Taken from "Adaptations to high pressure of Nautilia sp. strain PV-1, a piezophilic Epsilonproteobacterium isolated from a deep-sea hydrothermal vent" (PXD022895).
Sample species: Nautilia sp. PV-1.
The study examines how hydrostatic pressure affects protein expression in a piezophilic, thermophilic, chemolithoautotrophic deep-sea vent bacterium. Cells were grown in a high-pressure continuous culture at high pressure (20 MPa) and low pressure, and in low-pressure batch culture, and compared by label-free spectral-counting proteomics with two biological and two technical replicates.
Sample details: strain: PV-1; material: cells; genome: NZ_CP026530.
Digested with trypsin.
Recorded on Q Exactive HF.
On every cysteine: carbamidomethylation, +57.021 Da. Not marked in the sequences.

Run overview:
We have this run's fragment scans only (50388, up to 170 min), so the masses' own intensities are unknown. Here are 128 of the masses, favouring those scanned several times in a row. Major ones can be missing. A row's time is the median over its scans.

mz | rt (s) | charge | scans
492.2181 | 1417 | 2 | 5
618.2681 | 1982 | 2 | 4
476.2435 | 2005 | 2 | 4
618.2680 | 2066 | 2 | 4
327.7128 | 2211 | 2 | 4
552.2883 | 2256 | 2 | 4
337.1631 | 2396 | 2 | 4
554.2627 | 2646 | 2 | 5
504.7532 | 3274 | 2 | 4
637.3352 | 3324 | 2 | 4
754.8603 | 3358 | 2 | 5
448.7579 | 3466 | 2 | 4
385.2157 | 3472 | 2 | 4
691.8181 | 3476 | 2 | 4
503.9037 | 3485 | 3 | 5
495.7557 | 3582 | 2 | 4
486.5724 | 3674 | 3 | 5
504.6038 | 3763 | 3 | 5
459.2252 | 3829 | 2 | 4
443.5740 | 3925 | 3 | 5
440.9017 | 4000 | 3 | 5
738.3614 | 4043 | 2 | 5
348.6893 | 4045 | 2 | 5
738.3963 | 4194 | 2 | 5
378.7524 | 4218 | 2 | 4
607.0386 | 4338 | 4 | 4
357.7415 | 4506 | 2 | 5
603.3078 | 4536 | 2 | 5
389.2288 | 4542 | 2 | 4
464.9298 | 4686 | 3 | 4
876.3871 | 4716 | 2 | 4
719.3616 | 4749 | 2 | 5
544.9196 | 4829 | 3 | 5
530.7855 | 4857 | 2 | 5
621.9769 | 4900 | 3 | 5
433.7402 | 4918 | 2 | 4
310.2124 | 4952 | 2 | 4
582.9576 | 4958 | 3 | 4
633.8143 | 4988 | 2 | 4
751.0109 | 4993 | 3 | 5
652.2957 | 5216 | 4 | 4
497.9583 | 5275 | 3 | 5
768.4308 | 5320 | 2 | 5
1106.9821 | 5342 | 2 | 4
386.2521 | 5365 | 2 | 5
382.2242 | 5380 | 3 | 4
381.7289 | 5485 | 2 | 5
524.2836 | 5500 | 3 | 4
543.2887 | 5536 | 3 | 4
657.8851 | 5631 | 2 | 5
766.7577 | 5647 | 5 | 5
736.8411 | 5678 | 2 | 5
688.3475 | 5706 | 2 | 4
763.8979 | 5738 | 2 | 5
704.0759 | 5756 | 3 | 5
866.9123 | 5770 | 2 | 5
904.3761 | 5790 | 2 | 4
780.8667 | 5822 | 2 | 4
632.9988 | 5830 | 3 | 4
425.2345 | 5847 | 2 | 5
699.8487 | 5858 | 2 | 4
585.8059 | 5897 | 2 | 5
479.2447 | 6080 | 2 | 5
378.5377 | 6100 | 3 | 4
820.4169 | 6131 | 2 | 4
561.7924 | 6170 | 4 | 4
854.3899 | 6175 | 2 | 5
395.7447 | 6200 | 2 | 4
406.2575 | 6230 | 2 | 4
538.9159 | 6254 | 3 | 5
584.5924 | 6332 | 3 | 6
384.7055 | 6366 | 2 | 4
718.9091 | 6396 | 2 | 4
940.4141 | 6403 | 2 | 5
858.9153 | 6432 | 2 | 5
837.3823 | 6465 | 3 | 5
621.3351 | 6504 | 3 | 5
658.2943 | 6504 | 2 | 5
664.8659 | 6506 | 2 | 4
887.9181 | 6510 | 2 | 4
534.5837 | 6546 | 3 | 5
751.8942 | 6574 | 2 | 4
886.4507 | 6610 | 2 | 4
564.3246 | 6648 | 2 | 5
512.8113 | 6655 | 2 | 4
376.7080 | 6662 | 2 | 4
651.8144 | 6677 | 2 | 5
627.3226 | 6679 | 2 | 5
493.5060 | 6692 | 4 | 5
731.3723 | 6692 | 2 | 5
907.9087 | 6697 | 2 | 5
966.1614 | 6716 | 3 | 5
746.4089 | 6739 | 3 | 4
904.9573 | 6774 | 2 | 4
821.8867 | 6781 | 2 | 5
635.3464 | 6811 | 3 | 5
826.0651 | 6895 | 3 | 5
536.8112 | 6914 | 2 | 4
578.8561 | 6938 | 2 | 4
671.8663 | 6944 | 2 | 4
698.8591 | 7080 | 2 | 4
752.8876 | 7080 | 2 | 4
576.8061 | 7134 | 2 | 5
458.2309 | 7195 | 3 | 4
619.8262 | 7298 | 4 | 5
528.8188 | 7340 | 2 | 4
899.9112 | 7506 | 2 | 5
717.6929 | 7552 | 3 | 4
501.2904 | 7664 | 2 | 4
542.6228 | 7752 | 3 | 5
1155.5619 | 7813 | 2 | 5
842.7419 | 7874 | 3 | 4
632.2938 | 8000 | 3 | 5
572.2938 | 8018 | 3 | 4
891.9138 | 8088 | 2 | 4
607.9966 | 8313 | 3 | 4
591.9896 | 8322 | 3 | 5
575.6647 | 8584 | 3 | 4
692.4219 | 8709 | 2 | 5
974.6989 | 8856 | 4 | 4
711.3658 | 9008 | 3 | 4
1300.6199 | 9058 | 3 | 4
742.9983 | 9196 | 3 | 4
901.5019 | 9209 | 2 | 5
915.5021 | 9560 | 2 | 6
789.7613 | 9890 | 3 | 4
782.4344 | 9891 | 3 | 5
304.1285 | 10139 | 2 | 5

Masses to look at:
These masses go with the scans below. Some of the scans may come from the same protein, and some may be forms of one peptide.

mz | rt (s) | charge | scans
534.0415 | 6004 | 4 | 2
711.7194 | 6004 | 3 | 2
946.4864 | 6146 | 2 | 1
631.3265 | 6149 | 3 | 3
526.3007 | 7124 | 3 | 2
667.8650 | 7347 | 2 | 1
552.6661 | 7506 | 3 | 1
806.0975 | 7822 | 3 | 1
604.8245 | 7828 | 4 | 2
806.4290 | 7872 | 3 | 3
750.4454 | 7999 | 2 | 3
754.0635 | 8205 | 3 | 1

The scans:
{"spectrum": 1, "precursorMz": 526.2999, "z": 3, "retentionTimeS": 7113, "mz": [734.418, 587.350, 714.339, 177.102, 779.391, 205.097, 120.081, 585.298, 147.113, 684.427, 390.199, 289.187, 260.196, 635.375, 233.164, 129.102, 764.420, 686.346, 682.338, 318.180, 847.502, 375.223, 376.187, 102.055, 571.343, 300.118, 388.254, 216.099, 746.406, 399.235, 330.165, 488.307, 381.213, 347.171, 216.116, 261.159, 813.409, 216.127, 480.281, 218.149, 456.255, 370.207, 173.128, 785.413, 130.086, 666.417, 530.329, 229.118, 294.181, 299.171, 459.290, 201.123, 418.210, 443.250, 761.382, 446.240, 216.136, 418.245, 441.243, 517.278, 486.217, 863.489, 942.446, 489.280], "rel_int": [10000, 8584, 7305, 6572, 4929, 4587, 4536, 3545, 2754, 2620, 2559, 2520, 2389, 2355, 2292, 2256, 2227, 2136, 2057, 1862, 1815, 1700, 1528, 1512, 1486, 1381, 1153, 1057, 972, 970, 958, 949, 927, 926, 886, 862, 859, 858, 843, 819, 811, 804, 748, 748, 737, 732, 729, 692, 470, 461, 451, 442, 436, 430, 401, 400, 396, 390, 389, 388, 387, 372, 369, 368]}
Rank 1: IKTEVLIPSDVSFK with an M+1 precursor
Est. probability: 0.90
Competing matches: none close
From: DNA-directed RNA polymerase subunit alpha (rpoA, B9L6T7, Nautilia profundicola)
Peak labels: 779.391 y7 | 120.081 imm(F) | 147.113 y1 | 684.427 b6 | 390.199 y7^2+ | 129.102 y1-H2O | 682.338 y6 | 102.055 imm(E) | 571.343 b5 | 300.118 int PSD | 330.165 int TEV | 381.213 y3 | 480.281 y4 | 130.086 y1-NH3 | 666.417 b6-H2O | 294.181 y2 | 443.250 int TEVL | 761.382 y7-H2O | 486.217 int PSDVS

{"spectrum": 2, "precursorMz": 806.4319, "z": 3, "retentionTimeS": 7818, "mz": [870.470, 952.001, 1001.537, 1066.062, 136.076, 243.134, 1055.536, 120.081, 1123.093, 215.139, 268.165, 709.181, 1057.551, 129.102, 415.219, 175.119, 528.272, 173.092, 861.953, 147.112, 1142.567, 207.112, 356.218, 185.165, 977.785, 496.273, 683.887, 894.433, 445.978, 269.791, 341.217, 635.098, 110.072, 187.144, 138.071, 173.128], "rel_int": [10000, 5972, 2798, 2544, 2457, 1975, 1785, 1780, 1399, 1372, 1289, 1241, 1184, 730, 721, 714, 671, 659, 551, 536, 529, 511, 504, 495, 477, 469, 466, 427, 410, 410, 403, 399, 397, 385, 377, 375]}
Rank 1: ATIEVYPFEAGFGVSVAHPIRR with an M+1 precursor
Est. probability: 0.90
Competing matches: none close
From: DNA-directed RNA polymerase subunit alpha (rpoA, B9L6T7, Nautilia profundicola)
Peak labels: 870.470 y16^2+ | 952.001 y17^2+ | 1001.537 y18^2+ | 1066.062 y19^2+ | 136.076 imm(Y) | 243.134 int IE | 120.081 imm(F) | 215.139 int TI | 268.165 b3-H2O | 1057.551 y19-NH3^2+ | 415.219 b4 | 175.119 y1 | 173.092 b2 | 861.953 y16-NH3^2+ | 496.273 b5-H2O | 683.887 y13^2+ | 110.072 imm(H) | 187.144 int TI-CO

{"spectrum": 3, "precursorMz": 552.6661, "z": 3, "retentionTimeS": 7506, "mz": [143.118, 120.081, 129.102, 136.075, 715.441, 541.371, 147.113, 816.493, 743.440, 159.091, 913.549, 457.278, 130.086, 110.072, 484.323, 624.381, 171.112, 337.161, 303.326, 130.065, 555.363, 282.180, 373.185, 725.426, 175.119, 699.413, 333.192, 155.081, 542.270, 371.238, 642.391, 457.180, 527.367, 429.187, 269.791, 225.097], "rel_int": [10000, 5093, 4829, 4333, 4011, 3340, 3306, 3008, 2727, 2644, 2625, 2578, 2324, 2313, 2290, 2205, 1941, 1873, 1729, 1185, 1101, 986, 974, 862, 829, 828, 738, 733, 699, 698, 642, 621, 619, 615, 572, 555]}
Rank 1: RTLIASTPGFAPIALK
Est. probability: 0.99
Competing matches: none close
From: DNA-directed RNA polymerase subunit alpha (rpoA, B9L6T7, Nautilia profundicola)
Peak labels: 120.081 imm(F) | 129.102 y1-H2O | 715.441 a7 | 541.371 y5 | 147.113 y1 | 816.493 y8 | 743.440 b7 | 913.549 y9 | 457.278 y9^2+ | 130.086 y1-NH3 | 484.323 b4 | 624.381 b6-H2O | 555.363 b5 | 282.180 int API | 373.185 int PGFA | 725.426 b7-H2O | 155.081 int PG | 371.238 b3 | 642.391 b6 | 527.367 a5

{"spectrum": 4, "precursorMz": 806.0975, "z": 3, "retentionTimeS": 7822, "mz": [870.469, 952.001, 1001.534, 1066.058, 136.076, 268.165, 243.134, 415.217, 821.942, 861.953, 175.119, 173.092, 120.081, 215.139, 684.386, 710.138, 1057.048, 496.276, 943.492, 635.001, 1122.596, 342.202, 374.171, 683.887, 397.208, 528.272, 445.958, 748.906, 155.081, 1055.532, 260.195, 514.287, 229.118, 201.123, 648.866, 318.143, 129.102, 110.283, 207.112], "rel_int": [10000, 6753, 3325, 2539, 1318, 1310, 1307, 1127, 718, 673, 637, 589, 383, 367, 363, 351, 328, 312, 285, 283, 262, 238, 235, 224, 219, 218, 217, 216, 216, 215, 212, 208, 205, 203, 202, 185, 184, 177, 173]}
Rank 1: ATIEVYPFEAGFGVSVAHPIRR
Est. probability: 0.90
Competing matches: none close
From: DNA-directed RNA polymerase subunit alpha (rpoA, B9L6T7, Nautilia profundicola)
Peak labels: 870.469 y16^2+ | 952.001 y17^2+ | 1001.534 y18^2+ | 1066.058 y19^2+ | 136.076 imm(Y) | 268.165 b3-H2O | 243.134 int IE | 415.217 b4 | 821.942 y15^2+ | 861.953 y16-NH3^2+ | 175.119 y1 | 173.092 b2 | 120.081 imm(F) | 215.139 int TI | 684.386 y13^2+ M+1 | 1057.048 y19-H2O^2+ | 496.276 b5-H2O | 943.492 y17-NH3^2+ | 1122.596 y20^2+ | 342.202 int IEV | 374.171 int PFE | 683.887 y13^2+ | 397.208 b4-H2O | 155.081 b2-H2O | 514.287 b5 | 229.118 int EV | 201.123 int EV-CO

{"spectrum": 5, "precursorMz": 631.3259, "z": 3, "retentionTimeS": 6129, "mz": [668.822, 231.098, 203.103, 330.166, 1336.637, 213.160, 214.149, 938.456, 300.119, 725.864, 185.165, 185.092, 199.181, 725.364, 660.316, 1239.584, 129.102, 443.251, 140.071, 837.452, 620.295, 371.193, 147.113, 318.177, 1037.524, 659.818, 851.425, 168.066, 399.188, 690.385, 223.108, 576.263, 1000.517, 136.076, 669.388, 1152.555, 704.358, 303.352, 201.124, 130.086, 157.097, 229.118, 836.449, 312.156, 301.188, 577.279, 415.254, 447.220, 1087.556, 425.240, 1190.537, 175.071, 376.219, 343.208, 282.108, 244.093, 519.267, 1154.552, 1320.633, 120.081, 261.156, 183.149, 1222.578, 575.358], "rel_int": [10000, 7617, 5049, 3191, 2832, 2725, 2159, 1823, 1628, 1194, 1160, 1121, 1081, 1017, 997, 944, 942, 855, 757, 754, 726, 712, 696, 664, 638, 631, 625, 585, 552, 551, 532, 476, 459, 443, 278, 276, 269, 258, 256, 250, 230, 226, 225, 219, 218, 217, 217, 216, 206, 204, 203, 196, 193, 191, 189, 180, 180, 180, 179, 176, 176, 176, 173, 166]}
Rank 1: TEVLIPSDVSFKEEGNK
Est. probability: 0.99
Competing matches: none close
From: DNA-directed RNA polymerase subunit alpha (rpoA, B9L6T7, Nautilia profundicola)
Peak labels: 668.822 y12^2+ | 231.098 b2 | 203.103 a2 | 330.166 b3 | 1336.637 y12 | 213.160 int VL | 938.456 y8 | 300.119 int PSD | 725.864 y13^2+ M+1 | 185.165 int VL-CO | 185.092 int PS | 725.364 y13^2+ | 660.316 y12-NH3^2+ | 1239.584 y11 | 129.102 y1-H2O | 443.251 b4 | 620.295 y11^2+ | 147.113 y1 | 318.177 y3 | 1037.524 y9 | 659.818 y12-H2O^2+ | 851.425 y7 | 399.188 int PSDV | 576.263 y5 | 1152.555 y10 | 704.358 y6 | 201.124 int EV-CO | 130.086 y1-NH3 | 157.097 int PS-CO | 229.118 int EV | 312.156 b3-H2O | 415.254 a4 | 447.220 y4 | 425.240 b4-H2O | 282.108 int PSD-H2O | 519.267 y9^2+ | 120.081 imm(F) | 261.156 y2

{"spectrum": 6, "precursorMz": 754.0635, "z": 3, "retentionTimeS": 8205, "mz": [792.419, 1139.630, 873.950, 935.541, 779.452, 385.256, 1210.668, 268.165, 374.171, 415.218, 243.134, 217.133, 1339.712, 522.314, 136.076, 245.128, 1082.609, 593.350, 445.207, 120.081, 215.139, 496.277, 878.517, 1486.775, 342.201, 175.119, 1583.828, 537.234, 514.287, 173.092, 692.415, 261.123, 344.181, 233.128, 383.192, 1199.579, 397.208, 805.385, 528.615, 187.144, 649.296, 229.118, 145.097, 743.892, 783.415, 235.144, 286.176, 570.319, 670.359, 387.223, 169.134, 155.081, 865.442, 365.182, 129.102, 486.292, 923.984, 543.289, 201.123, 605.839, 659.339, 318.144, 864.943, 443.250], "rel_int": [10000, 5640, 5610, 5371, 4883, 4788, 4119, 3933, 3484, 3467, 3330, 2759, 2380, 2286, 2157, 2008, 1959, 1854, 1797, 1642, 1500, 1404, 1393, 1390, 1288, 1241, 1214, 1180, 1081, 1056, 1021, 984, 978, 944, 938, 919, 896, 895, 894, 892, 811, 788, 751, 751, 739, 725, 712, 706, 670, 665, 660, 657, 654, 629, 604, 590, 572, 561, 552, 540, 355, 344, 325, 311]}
Against scan 4, this peptide measures about 156.10 Da lighter. Shared peaks include scan 4's b2, b4, b5 and y1. Shifted by that mass, divided by the ion's charge: scan 4's y13^2+ to 605.839 (y12^2+ here), y15^2+ to 743.892 (y14^2+ here), y16^2+ to 792.419 (y15^2+ here), y17^2+ to 873.950 (y16^2+ here).
Rank 1: ATIEVYPFEAGFGVSVAHPIR
Est. probability: 0.99
Competing matches: none close
From: DNA-directed RNA polymerase subunit alpha (rpoA, B9L6T7, Nautilia profundicola)
Peak labels: 792.419 y15^2+ | 1139.630 y11 | 873.950 y16^2+ | 935.541 y9 | 779.452 y7 | 385.256 y3 | 1210.668 y12 | 268.165 b3-H2O | 374.171 int PFE | 415.218 b4 | 243.134 int IE | 217.133 int PF-CO | 1339.712 y13 | 522.314 y4 | 136.076 imm(Y) | 245.128 int PF | 1082.609 y10 | 593.350 y5 | 445.207 int PFEA | 120.081 imm(F) | 215.139 int TI | 496.277 b5-H2O | 878.517 y8 | 1486.775 y14 | 342.201 int IEV | 175.119 y1 | 1583.828 y15 | 537.234 int YPFE | 514.287 b5 | 173.092 b2 | 692.415 y6 | 261.123 int YP | 344.181 int TIE | 233.128 int YP-CO | 397.208 b4-H2O | 187.144 int TI-CO | 649.296 int PFEAGF | 229.118 int EV | 145.097 a2 | 743.892 y14^2+ | 783.415 y15-H2O^2+ | 286.176 b3 | 570.319 y11^2+ | 670.359 y13^2+ | 387.223 a4 | 155.081 b2-H2O | 865.442 y16-NH3^2+ | 486.292 a5 | 201.123 int EV-CO | 605.839 y12^2+ | 659.339 b6-H2O | 864.943 y16-H2O^2+ | 443.250 int TIEV

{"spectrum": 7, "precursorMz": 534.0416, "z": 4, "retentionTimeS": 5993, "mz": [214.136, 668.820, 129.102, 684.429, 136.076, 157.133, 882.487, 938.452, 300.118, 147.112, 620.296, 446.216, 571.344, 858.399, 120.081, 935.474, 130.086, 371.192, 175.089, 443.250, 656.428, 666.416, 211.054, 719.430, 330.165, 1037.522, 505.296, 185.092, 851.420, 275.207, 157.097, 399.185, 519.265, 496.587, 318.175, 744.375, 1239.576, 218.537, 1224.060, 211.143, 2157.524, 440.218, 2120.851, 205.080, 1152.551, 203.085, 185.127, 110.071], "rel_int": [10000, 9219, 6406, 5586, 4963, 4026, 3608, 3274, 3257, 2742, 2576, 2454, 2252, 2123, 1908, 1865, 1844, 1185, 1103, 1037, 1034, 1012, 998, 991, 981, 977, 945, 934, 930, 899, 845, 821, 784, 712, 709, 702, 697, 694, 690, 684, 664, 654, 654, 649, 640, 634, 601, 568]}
Relative to scan 5, this peptide measures about 241.18 Da heavier. Shared peaks include that scan's y7, y8, y9, y9^2+, y10, y11, y11^2+ and y12^2+. Shifted by that mass: that scan's b3 to 571.344 (b5 here), b4 to 684.429 (b6 here).
Rank 1: IKTEVLIPSDVSFKEEGNK
Est. probability: 0.99
Competing matches: none close
From: DNA-directed RNA polymerase subunit alpha (rpoA, B9L6T7, Nautilia profundicola)
Peak labels: 668.820 y12^2+ | 129.102 y1-H2O | 684.429 b6 | 938.452 y8 | 300.118 int PSD | 147.112 y1 | 620.296 y11^2+ | 446.216 y12^3+ | 571.344 b5 | 120.081 imm(F) | 130.086 y1-NH3 | 443.250 int TEVL | 656.428 a6 | 666.416 b6-H2O | 330.165 int TEV | 1037.522 y9 | 185.092 int PS | 851.420 y7 | 157.097 int PS-CO | 399.185 int PSDV | 519.265 y9^2+ | 318.175 y3 | 1239.576 y11 | 211.143 int IP | 1152.551 y10

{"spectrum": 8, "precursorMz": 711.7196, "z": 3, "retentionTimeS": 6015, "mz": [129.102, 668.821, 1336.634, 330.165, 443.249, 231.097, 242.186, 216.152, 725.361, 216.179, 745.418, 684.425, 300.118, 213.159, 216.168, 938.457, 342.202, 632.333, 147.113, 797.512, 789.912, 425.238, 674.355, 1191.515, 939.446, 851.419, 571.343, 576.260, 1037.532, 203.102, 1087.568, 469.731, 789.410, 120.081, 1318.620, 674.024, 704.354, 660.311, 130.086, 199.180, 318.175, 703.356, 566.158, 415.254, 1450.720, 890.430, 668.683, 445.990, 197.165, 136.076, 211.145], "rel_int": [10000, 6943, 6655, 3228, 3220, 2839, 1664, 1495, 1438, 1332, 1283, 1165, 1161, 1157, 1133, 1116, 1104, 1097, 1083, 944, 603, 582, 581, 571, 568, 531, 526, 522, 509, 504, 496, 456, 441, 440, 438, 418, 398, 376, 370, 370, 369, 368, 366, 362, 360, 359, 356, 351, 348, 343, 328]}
The same neutral mass as scan 7, at another charge and at about the same time. Shared peaks include scan 7's b5, b6, y1, y3, y7, y8, y9 and y12^2+.
Rank 1: IKTEVLIPSDVSFKEEGNK
Est. probability: 0.99
Competing matches: none close
From: DNA-directed RNA polymerase subunit alpha (rpoA, B9L6T7, Nautilia profundicola)
Peak labels: 129.102 y1-H2O | 668.821 y12^2+ | 1336.634 y12 | 330.165 int TEV | 443.249 int TEVL | 231.097 int TE | 242.186 b2 | 725.361 y13^2+ | 684.425 b6 | 300.118 int PSD | 213.159 int VL | 938.457 y8 | 342.202 int EVL | 147.113 y1 | 797.512 b7 | 674.355 y18^3+ M+1 | 851.419 y7 | 571.343 b5 | 576.260 y5 | 1037.532 y9 | 203.102 int TE-CO | 469.731 y8^2+ | 120.081 imm(F) | 1318.620 y12-H2O | 674.024 y18^3+ | 704.354 y6 | 660.311 y12-NH3^2+ | 130.086 y1-NH3 | 318.175 y3 | 211.145 int IP

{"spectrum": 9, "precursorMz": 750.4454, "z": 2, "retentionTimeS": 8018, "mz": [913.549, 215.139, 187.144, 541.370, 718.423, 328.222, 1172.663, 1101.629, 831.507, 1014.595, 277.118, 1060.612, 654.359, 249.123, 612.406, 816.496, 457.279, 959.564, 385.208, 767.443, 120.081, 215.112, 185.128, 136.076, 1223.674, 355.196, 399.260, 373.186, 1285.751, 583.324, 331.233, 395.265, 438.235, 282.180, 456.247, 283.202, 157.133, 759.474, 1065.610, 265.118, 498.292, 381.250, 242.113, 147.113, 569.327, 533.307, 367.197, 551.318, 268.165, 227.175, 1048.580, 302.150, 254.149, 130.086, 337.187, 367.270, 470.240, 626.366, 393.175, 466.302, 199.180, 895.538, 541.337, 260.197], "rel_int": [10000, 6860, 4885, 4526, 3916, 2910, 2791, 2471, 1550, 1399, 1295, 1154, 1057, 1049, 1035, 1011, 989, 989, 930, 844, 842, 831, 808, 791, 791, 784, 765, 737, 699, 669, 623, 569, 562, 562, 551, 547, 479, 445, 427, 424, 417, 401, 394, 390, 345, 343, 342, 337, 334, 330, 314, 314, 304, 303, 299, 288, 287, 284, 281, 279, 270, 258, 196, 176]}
Against scan 3, this peptide measures about 156.10 Da lighter. Recurring here: that scan's y1, y5, y8, y9 and y9^2+. Moved by the same mass: scan 3's b3 to 215.139 (b2 here), b4 to 328.222 (b3 here), b5 to 399.260 (b4 here).
Rank 1: TLIASTPGFAPIALK
Est. probability: 0.99
Competing matches: none close
From: DNA-directed RNA polymerase subunit alpha (rpoA, B9L6T7, Nautilia profundicola)
Peak labels: 913.549 y9 | 215.139 b2 | 187.144 a2 | 541.370 y5 | 328.222 b3 | 1172.663 y12 | 1101.629 y11 | 1014.595 y10 | 612.406 y6 | 816.496 y8 | 457.279 y9^2+ | 120.081 imm(F) | 185.128 int IA | 399.260 b4 | 373.186 int PGFA | 1285.751 y13 | 583.324 int PGFAPI | 331.233 y3 | 395.265 int PIAL | 282.180 int API | 157.133 int IA-CO | 759.474 y7 | 381.250 b4-H2O | 147.113 y1 | 569.327 b6-H2O | 551.318 y11^2+ | 227.175 int LI | 302.150 int PGF | 130.086 y1-NH3 | 470.240 int PGFAP | 199.180 int LI-CO | 260.197 y2
Likely co-fragmented peptide: FEYTQLPYLVAR, charge 2, m/z 750.40; its peaks: 277.118 b2 | 718.423 y6 | 831.507 y7 | 959.564 y8 | 1060.612 y9 | 1223.674 y10

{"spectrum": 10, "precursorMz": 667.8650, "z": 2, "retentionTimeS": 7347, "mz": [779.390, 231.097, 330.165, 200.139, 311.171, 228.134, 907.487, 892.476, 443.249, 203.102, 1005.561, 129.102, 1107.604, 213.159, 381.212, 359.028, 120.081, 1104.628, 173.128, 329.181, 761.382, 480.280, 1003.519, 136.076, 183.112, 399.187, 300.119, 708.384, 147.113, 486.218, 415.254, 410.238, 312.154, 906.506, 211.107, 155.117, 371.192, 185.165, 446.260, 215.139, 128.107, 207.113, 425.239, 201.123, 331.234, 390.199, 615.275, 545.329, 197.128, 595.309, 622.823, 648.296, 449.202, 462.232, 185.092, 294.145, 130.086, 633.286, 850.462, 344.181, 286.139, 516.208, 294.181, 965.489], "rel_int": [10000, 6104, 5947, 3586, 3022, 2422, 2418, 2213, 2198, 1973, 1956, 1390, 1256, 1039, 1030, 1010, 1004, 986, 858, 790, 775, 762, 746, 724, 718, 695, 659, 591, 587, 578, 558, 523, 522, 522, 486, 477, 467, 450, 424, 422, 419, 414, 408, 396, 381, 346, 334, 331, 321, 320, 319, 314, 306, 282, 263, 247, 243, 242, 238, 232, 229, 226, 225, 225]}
Against scan 5, this peptide measures about 557.24 Da lighter. Shared peaks include scan 5's b2, b3, b4 and y1. Moved by the same mass: that scan's y7 to 294.181 (y2 here), y8 to 381.212 (y3 here), y9 to 480.280 (y4 here), y10 to 595.309 (y5 here), y12 to 779.390 (y7 here).
Rank 1: TEVLIPSDVSFK
Est. probability: 0.99
Competing matches: none close
From: DNA-directed RNA polymerase subunit alpha (rpoA, B9L6T7, Nautilia profundicola)
Peak labels: 779.390 y7 | 231.097 b2 | 330.165 b3 | 892.476 y8 | 443.249 b4 | 203.102 a2 | 1005.561 y9 | 129.102 y1-H2O | 213.159 int VL | 381.212 y3 | 120.081 imm(F) | 1104.628 y10 | 761.382 y7-H2O | 480.280 y4 | 399.187 int PSDV | 300.119 int PSD | 147.113 y1 | 486.218 int PSDVS | 415.254 a4 | 312.154 b3-H2O | 185.165 int VL-CO | 425.239 b4-H2O | 390.199 y7^2+ | 595.309 y5 | 449.202 int DVSF | 185.092 int PS | 130.086 y1-NH3 | 633.286 int PSDVSF | 294.181 y2

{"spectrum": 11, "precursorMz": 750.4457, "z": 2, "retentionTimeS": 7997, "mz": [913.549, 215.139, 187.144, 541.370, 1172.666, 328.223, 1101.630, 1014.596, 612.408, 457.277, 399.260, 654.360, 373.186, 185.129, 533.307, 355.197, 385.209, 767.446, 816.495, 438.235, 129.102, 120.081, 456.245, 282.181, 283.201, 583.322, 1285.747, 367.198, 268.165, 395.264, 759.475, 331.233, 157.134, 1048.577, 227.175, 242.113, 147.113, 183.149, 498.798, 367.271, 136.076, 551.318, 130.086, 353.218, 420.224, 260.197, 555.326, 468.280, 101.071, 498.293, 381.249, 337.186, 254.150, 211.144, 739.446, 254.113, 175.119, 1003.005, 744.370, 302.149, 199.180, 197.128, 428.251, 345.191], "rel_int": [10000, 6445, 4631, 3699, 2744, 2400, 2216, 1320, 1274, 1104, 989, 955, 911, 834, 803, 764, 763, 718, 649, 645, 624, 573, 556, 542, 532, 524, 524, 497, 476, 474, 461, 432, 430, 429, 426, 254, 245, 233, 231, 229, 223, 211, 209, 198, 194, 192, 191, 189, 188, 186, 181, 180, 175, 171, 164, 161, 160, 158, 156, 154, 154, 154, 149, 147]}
Same precursor as scan 9 and at about the same time. Shared peaks include scan 9's y8, y9, y9^2+, y10, y11, y11^2+, y12 and y13.
Rank 1: TLIASTPGFAPIALK
Est. probability: 0.99
Competing matches: none close
From: DNA-directed RNA polymerase subunit alpha (rpoA, B9L6T7, Nautilia profundicola)
Peak labels: 913.549 y9 | 215.139 b2 | 187.144 a2 | 541.370 y5 | 1172.666 y12 | 328.223 b3 | 1101.630 y11 | 1014.596 y10 | 612.408 y6 | 457.277 y9^2+ | 399.260 b4 | 373.186 int PGFA | 185.129 int IA | 816.495 y8 | 129.102 y1-H2O | 120.081 imm(F) | 282.181 int API | 583.322 int PGFAPI | 1285.747 y13 | 395.264 int PIAL | 759.475 y7 | 331.233 y3 | 157.134 int IA-CO | 227.175 int LI | 147.113 y1 | 183.149 int PI-CO | 498.798 y10-H2O^2+ | 551.318 y11^2+ | 130.086 y1-NH3 | 353.218 int APIA | 260.197 y2 | 468.280 b5-H2O | 381.249 b4-H2O | 211.144 int PI | 302.149 int PGF | 199.180 int LI-CO | 197.128 b2-H2O

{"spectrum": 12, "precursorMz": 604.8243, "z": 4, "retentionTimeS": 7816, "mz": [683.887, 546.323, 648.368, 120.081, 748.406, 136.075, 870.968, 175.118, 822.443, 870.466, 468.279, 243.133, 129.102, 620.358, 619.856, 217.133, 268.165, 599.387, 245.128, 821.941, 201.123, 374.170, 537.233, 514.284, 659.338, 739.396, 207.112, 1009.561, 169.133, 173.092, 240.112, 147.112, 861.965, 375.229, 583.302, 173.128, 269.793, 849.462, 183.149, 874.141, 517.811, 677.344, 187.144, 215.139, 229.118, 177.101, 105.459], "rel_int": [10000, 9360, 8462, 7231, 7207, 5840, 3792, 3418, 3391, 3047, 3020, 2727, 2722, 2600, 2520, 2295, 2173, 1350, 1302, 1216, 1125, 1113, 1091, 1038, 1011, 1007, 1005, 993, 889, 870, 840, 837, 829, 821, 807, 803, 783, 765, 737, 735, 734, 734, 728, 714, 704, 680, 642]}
Same neutral mass as scan 4, in a different charge state and at about the same time. Recurring here: scan 4's b2, b5, y1, y13^2+, y15^2+ and y16^2+.
Rank 1: ATIEVYPFEAGFGVSVAHPIRR
Est. probability: 0.99
Competing matches: none close
From: DNA-directed RNA polymerase subunit alpha (rpoA, B9L6T7, Nautilia profundicola)
Peak labels: 683.887 y13^2+ | 546.323 y10^2+ | 648.368 y12^2+ | 120.081 imm(F) | 748.406 y14^2+ | 136.075 imm(Y) | 870.968 y16^2+ M+1 | 175.118 y1 | 870.466 y16^2+ | 468.279 y8^2+ | 243.133 int IE | 620.358 y11^2+ M+1 | 619.856 y11^2+ | 217.133 int PF-CO | 268.165 b3-H2O | 245.128 int PF | 821.941 y15^2+ | 201.123 int EV-CO | 374.170 int PFE | 537.233 int YPFE | 514.284 b5 | 659.338 b6-H2O | 739.396 y14-H2O^2+ | 173.092 b2 | 375.229 y6^2+ | 517.811 y9^2+ | 677.344 b6 | 187.144 int TI-CO | 215.139 int TI | 229.118 int EV

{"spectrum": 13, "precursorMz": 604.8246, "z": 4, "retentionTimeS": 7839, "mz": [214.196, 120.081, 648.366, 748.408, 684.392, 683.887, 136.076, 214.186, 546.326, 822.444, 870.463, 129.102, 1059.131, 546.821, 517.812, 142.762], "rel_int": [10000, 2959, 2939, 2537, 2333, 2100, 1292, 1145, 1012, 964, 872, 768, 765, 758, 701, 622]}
Same precursor as scan 12 and at about the same time. Recurring here: scan 12's y9^2+, y10^2+, y12^2+, y13^2+, y14^2+ and y16^2+.
Rank 1: ATIEVYPFEAGFGVSVAHPIRR
Est. probability: 0.90
Competing matches: none close
From: DNA-directed RNA polymerase subunit alpha (rpoA, B9L6T7, Nautilia profundicola)
Peak labels: 120.081 imm(F) | 648.366 y12^2+ | 748.408 y14^2+ | 684.392 y13^2+ M+1 | 683.887 y13^2+ | 136.076 imm(Y) | 546.326 y10^2+ | 870.463 y16^2+ | 517.812 y9^2+

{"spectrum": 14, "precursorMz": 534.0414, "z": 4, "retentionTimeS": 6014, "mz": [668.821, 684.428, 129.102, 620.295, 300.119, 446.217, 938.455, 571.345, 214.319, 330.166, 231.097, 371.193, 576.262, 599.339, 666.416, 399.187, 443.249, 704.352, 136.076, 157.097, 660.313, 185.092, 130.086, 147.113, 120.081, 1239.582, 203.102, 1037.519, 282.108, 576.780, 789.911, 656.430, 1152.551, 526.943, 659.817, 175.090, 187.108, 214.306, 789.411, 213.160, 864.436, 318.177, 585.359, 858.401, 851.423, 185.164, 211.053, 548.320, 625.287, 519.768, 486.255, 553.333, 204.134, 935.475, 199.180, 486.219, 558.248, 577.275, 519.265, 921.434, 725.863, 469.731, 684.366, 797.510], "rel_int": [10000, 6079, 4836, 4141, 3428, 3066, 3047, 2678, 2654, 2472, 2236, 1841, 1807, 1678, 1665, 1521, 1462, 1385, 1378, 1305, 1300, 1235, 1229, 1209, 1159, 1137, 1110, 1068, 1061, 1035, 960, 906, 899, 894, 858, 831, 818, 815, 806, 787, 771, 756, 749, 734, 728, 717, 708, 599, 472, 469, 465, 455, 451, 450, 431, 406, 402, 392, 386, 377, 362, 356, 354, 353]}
Same neutral mass as scan 8, in a different charge state and at about the same time. Shared peaks include scan 8's y3, y5, y6, y7, y8, y8^2+, y9 and y12^2+.
Rank 1: IKTEVLIPSDVSFKEEGNK
Est. probability: 0.99
Competing matches: none close
From: DNA-directed RNA polymerase subunit alpha (rpoA, B9L6T7, Nautilia profundicola)
Peak labels: 668.821 y12^2+ | 684.428 b6 | 129.102 y1-H2O | 620.295 y11^2+ | 300.119 int PSD | 446.217 y12^3+ | 938.455 y8 | 571.345 b5 | 330.166 int TEV | 231.097 int TE | 576.262 y5 | 666.416 b6-H2O | 399.187 int PSDV | 443.249 int TEVL | 704.352 y6 | 157.097 int PS-CO | 660.313 y12-NH3^2+ | 185.092 int PS | 130.086 y1-NH3 | 147.113 y1 | 120.081 imm(F) | 1239.582 y11 | 203.102 int TE-CO | 1037.519 y9 | 282.108 int PSD-H2O | 576.780 y10^2+ | 656.430 a6 | 1152.551 y10 | 659.817 y12-H2O^2+ | 187.108 int VS | 213.160 int VL | 318.177 y3 | 851.423 y7 | 185.164 int VL-CO | 519.768 y9^2+ M+1 | 553.333 b5-H2O | 486.219 int PSDVS | 558.248 y5-H2O | 519.265 y9^2+ | 921.434 y8-NH3 | 469.731 y8^2+ | 797.510 b7

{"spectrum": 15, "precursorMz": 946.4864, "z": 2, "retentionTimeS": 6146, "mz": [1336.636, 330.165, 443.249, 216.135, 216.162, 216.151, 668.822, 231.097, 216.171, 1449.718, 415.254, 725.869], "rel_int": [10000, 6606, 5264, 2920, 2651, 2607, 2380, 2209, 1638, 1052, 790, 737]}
The same neutral mass as scan 5, at another charge and at about the same time. Recurring here: that scan's b2, b3, b4, y12 and y12^2+.
Rank 1: TEVLIPSDVSFKEEGNK
Est. probability: 0.90
Competing matches: none close
From: DNA-directed RNA polymerase subunit alpha (rpoA, B9L6T7, Nautilia profundicola)
Peak labels: 1336.636 y12 | 330.165 b3 | 443.249 b4 | 668.822 y12^2+ | 231.097 b2 | 1449.718 y13 | 415.254 a4

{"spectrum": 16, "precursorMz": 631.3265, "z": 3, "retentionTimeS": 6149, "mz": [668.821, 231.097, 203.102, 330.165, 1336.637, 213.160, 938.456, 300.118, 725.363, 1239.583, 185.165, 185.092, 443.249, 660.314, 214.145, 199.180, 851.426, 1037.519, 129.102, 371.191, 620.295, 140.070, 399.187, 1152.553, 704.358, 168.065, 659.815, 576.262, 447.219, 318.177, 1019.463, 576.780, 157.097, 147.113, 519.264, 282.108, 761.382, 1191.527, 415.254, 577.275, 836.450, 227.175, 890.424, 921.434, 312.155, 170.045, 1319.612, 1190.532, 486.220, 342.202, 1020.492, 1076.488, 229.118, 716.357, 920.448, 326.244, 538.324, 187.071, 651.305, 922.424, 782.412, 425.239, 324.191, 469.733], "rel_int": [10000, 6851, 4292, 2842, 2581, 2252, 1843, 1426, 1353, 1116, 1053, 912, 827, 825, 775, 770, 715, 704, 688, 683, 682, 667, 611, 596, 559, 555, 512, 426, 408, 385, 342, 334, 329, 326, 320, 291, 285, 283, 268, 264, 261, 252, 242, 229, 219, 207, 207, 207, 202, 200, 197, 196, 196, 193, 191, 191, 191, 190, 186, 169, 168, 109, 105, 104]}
The same neutral mass as scan 15, at another charge and at about the same time. Shared peaks include scan 15's b2, b3, b4, y12 and y12^2+.
Rank 1: TEVLIPSDVSFKEEGNK
Est. probability: 0.99
Competing matches: none close
From: DNA-directed RNA polymerase subunit alpha (rpoA, B9L6T7, Nautilia profundicola)
Peak labels: 668.821 y12^2+ | 231.097 b2 | 203.102 a2 | 330.165 b3 | 1336.637 y12 | 213.160 int VL | 938.456 y8 | 300.118 int PSD | 725.363 y13^2+ | 1239.583 y11 | 185.165 int VL-CO | 185.092 int PS | 443.249 b4 | 660.314 y12-NH3^2+ | 199.180 int LI-CO | 851.426 y7 | 1037.519 y9 | 129.102 y1-H2O | 620.295 y11^2+ | 399.187 int PSDV | 1152.553 y10 | 704.358 y6 | 659.815 y12-H2O^2+ | 576.262 y5 | 447.219 y4 | 318.177 y3 | 576.780 y10^2+ | 157.097 int PS-CO | 147.113 y1 | 519.264 y9^2+ | 282.108 int PSD-H2O | 415.254 a4 | 227.175 int LI | 921.434 y8-NH3 | 312.155 b3-H2O | 1319.612 y12-NH3 | 486.220 int PSDVS | 342.202 int EVL | 1020.492 y9-NH3 | 229.118 int EV | 716.357 y13-H2O^2+ | 920.448 y8-H2O | 326.244 int VLI | 538.324 b5-H2O | 187.071 int EG | 425.239 b4-H2O | 324.191 int EVL-H2O | 469.733 y8^2+

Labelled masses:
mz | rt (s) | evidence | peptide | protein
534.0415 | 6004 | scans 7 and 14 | IKTEVLIPSDVSFKEEGNK | rpoA
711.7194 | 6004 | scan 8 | IKTEVLIPSDVSFKEEGNK | rpoA
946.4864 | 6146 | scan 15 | TEVLIPSDVSFKEEGNK | rpoA
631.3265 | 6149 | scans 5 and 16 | TEVLIPSDVSFKEEGNK | rpoA
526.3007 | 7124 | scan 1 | IKTEVLIPSDVSFK with an M+1 precursor | rpoA
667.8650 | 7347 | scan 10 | TEVLIPSDVSFK | rpoA
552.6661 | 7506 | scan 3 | RTLIASTPGFAPIALK | rpoA
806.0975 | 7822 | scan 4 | ATIEVYPFEAGFGVSVAHPIRR | rpoA
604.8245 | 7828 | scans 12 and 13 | ATIEVYPFEAGFGVSVAHPIRR | rpoA
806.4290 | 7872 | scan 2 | ATIEVYPFEAGFGVSVAHPIRR with an M+1 precursor | rpoA
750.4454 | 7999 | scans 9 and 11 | TLIASTPGFAPIALK | rpoA
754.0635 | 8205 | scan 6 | ATIEVYPFEAGFGVSVAHPIR | rpoA

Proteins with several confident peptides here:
- Scans 1, 2, 3, 4, 5, 6, 7, 8, 9, 10, 11, 12, 13, 14, 15 and 16: 8 peptides of DNA-directed RNA polymerase subunit alpha (rpoA, B9L6T7, Nautilia profundicola). These scans cover residues 4-59 of its 330 residues.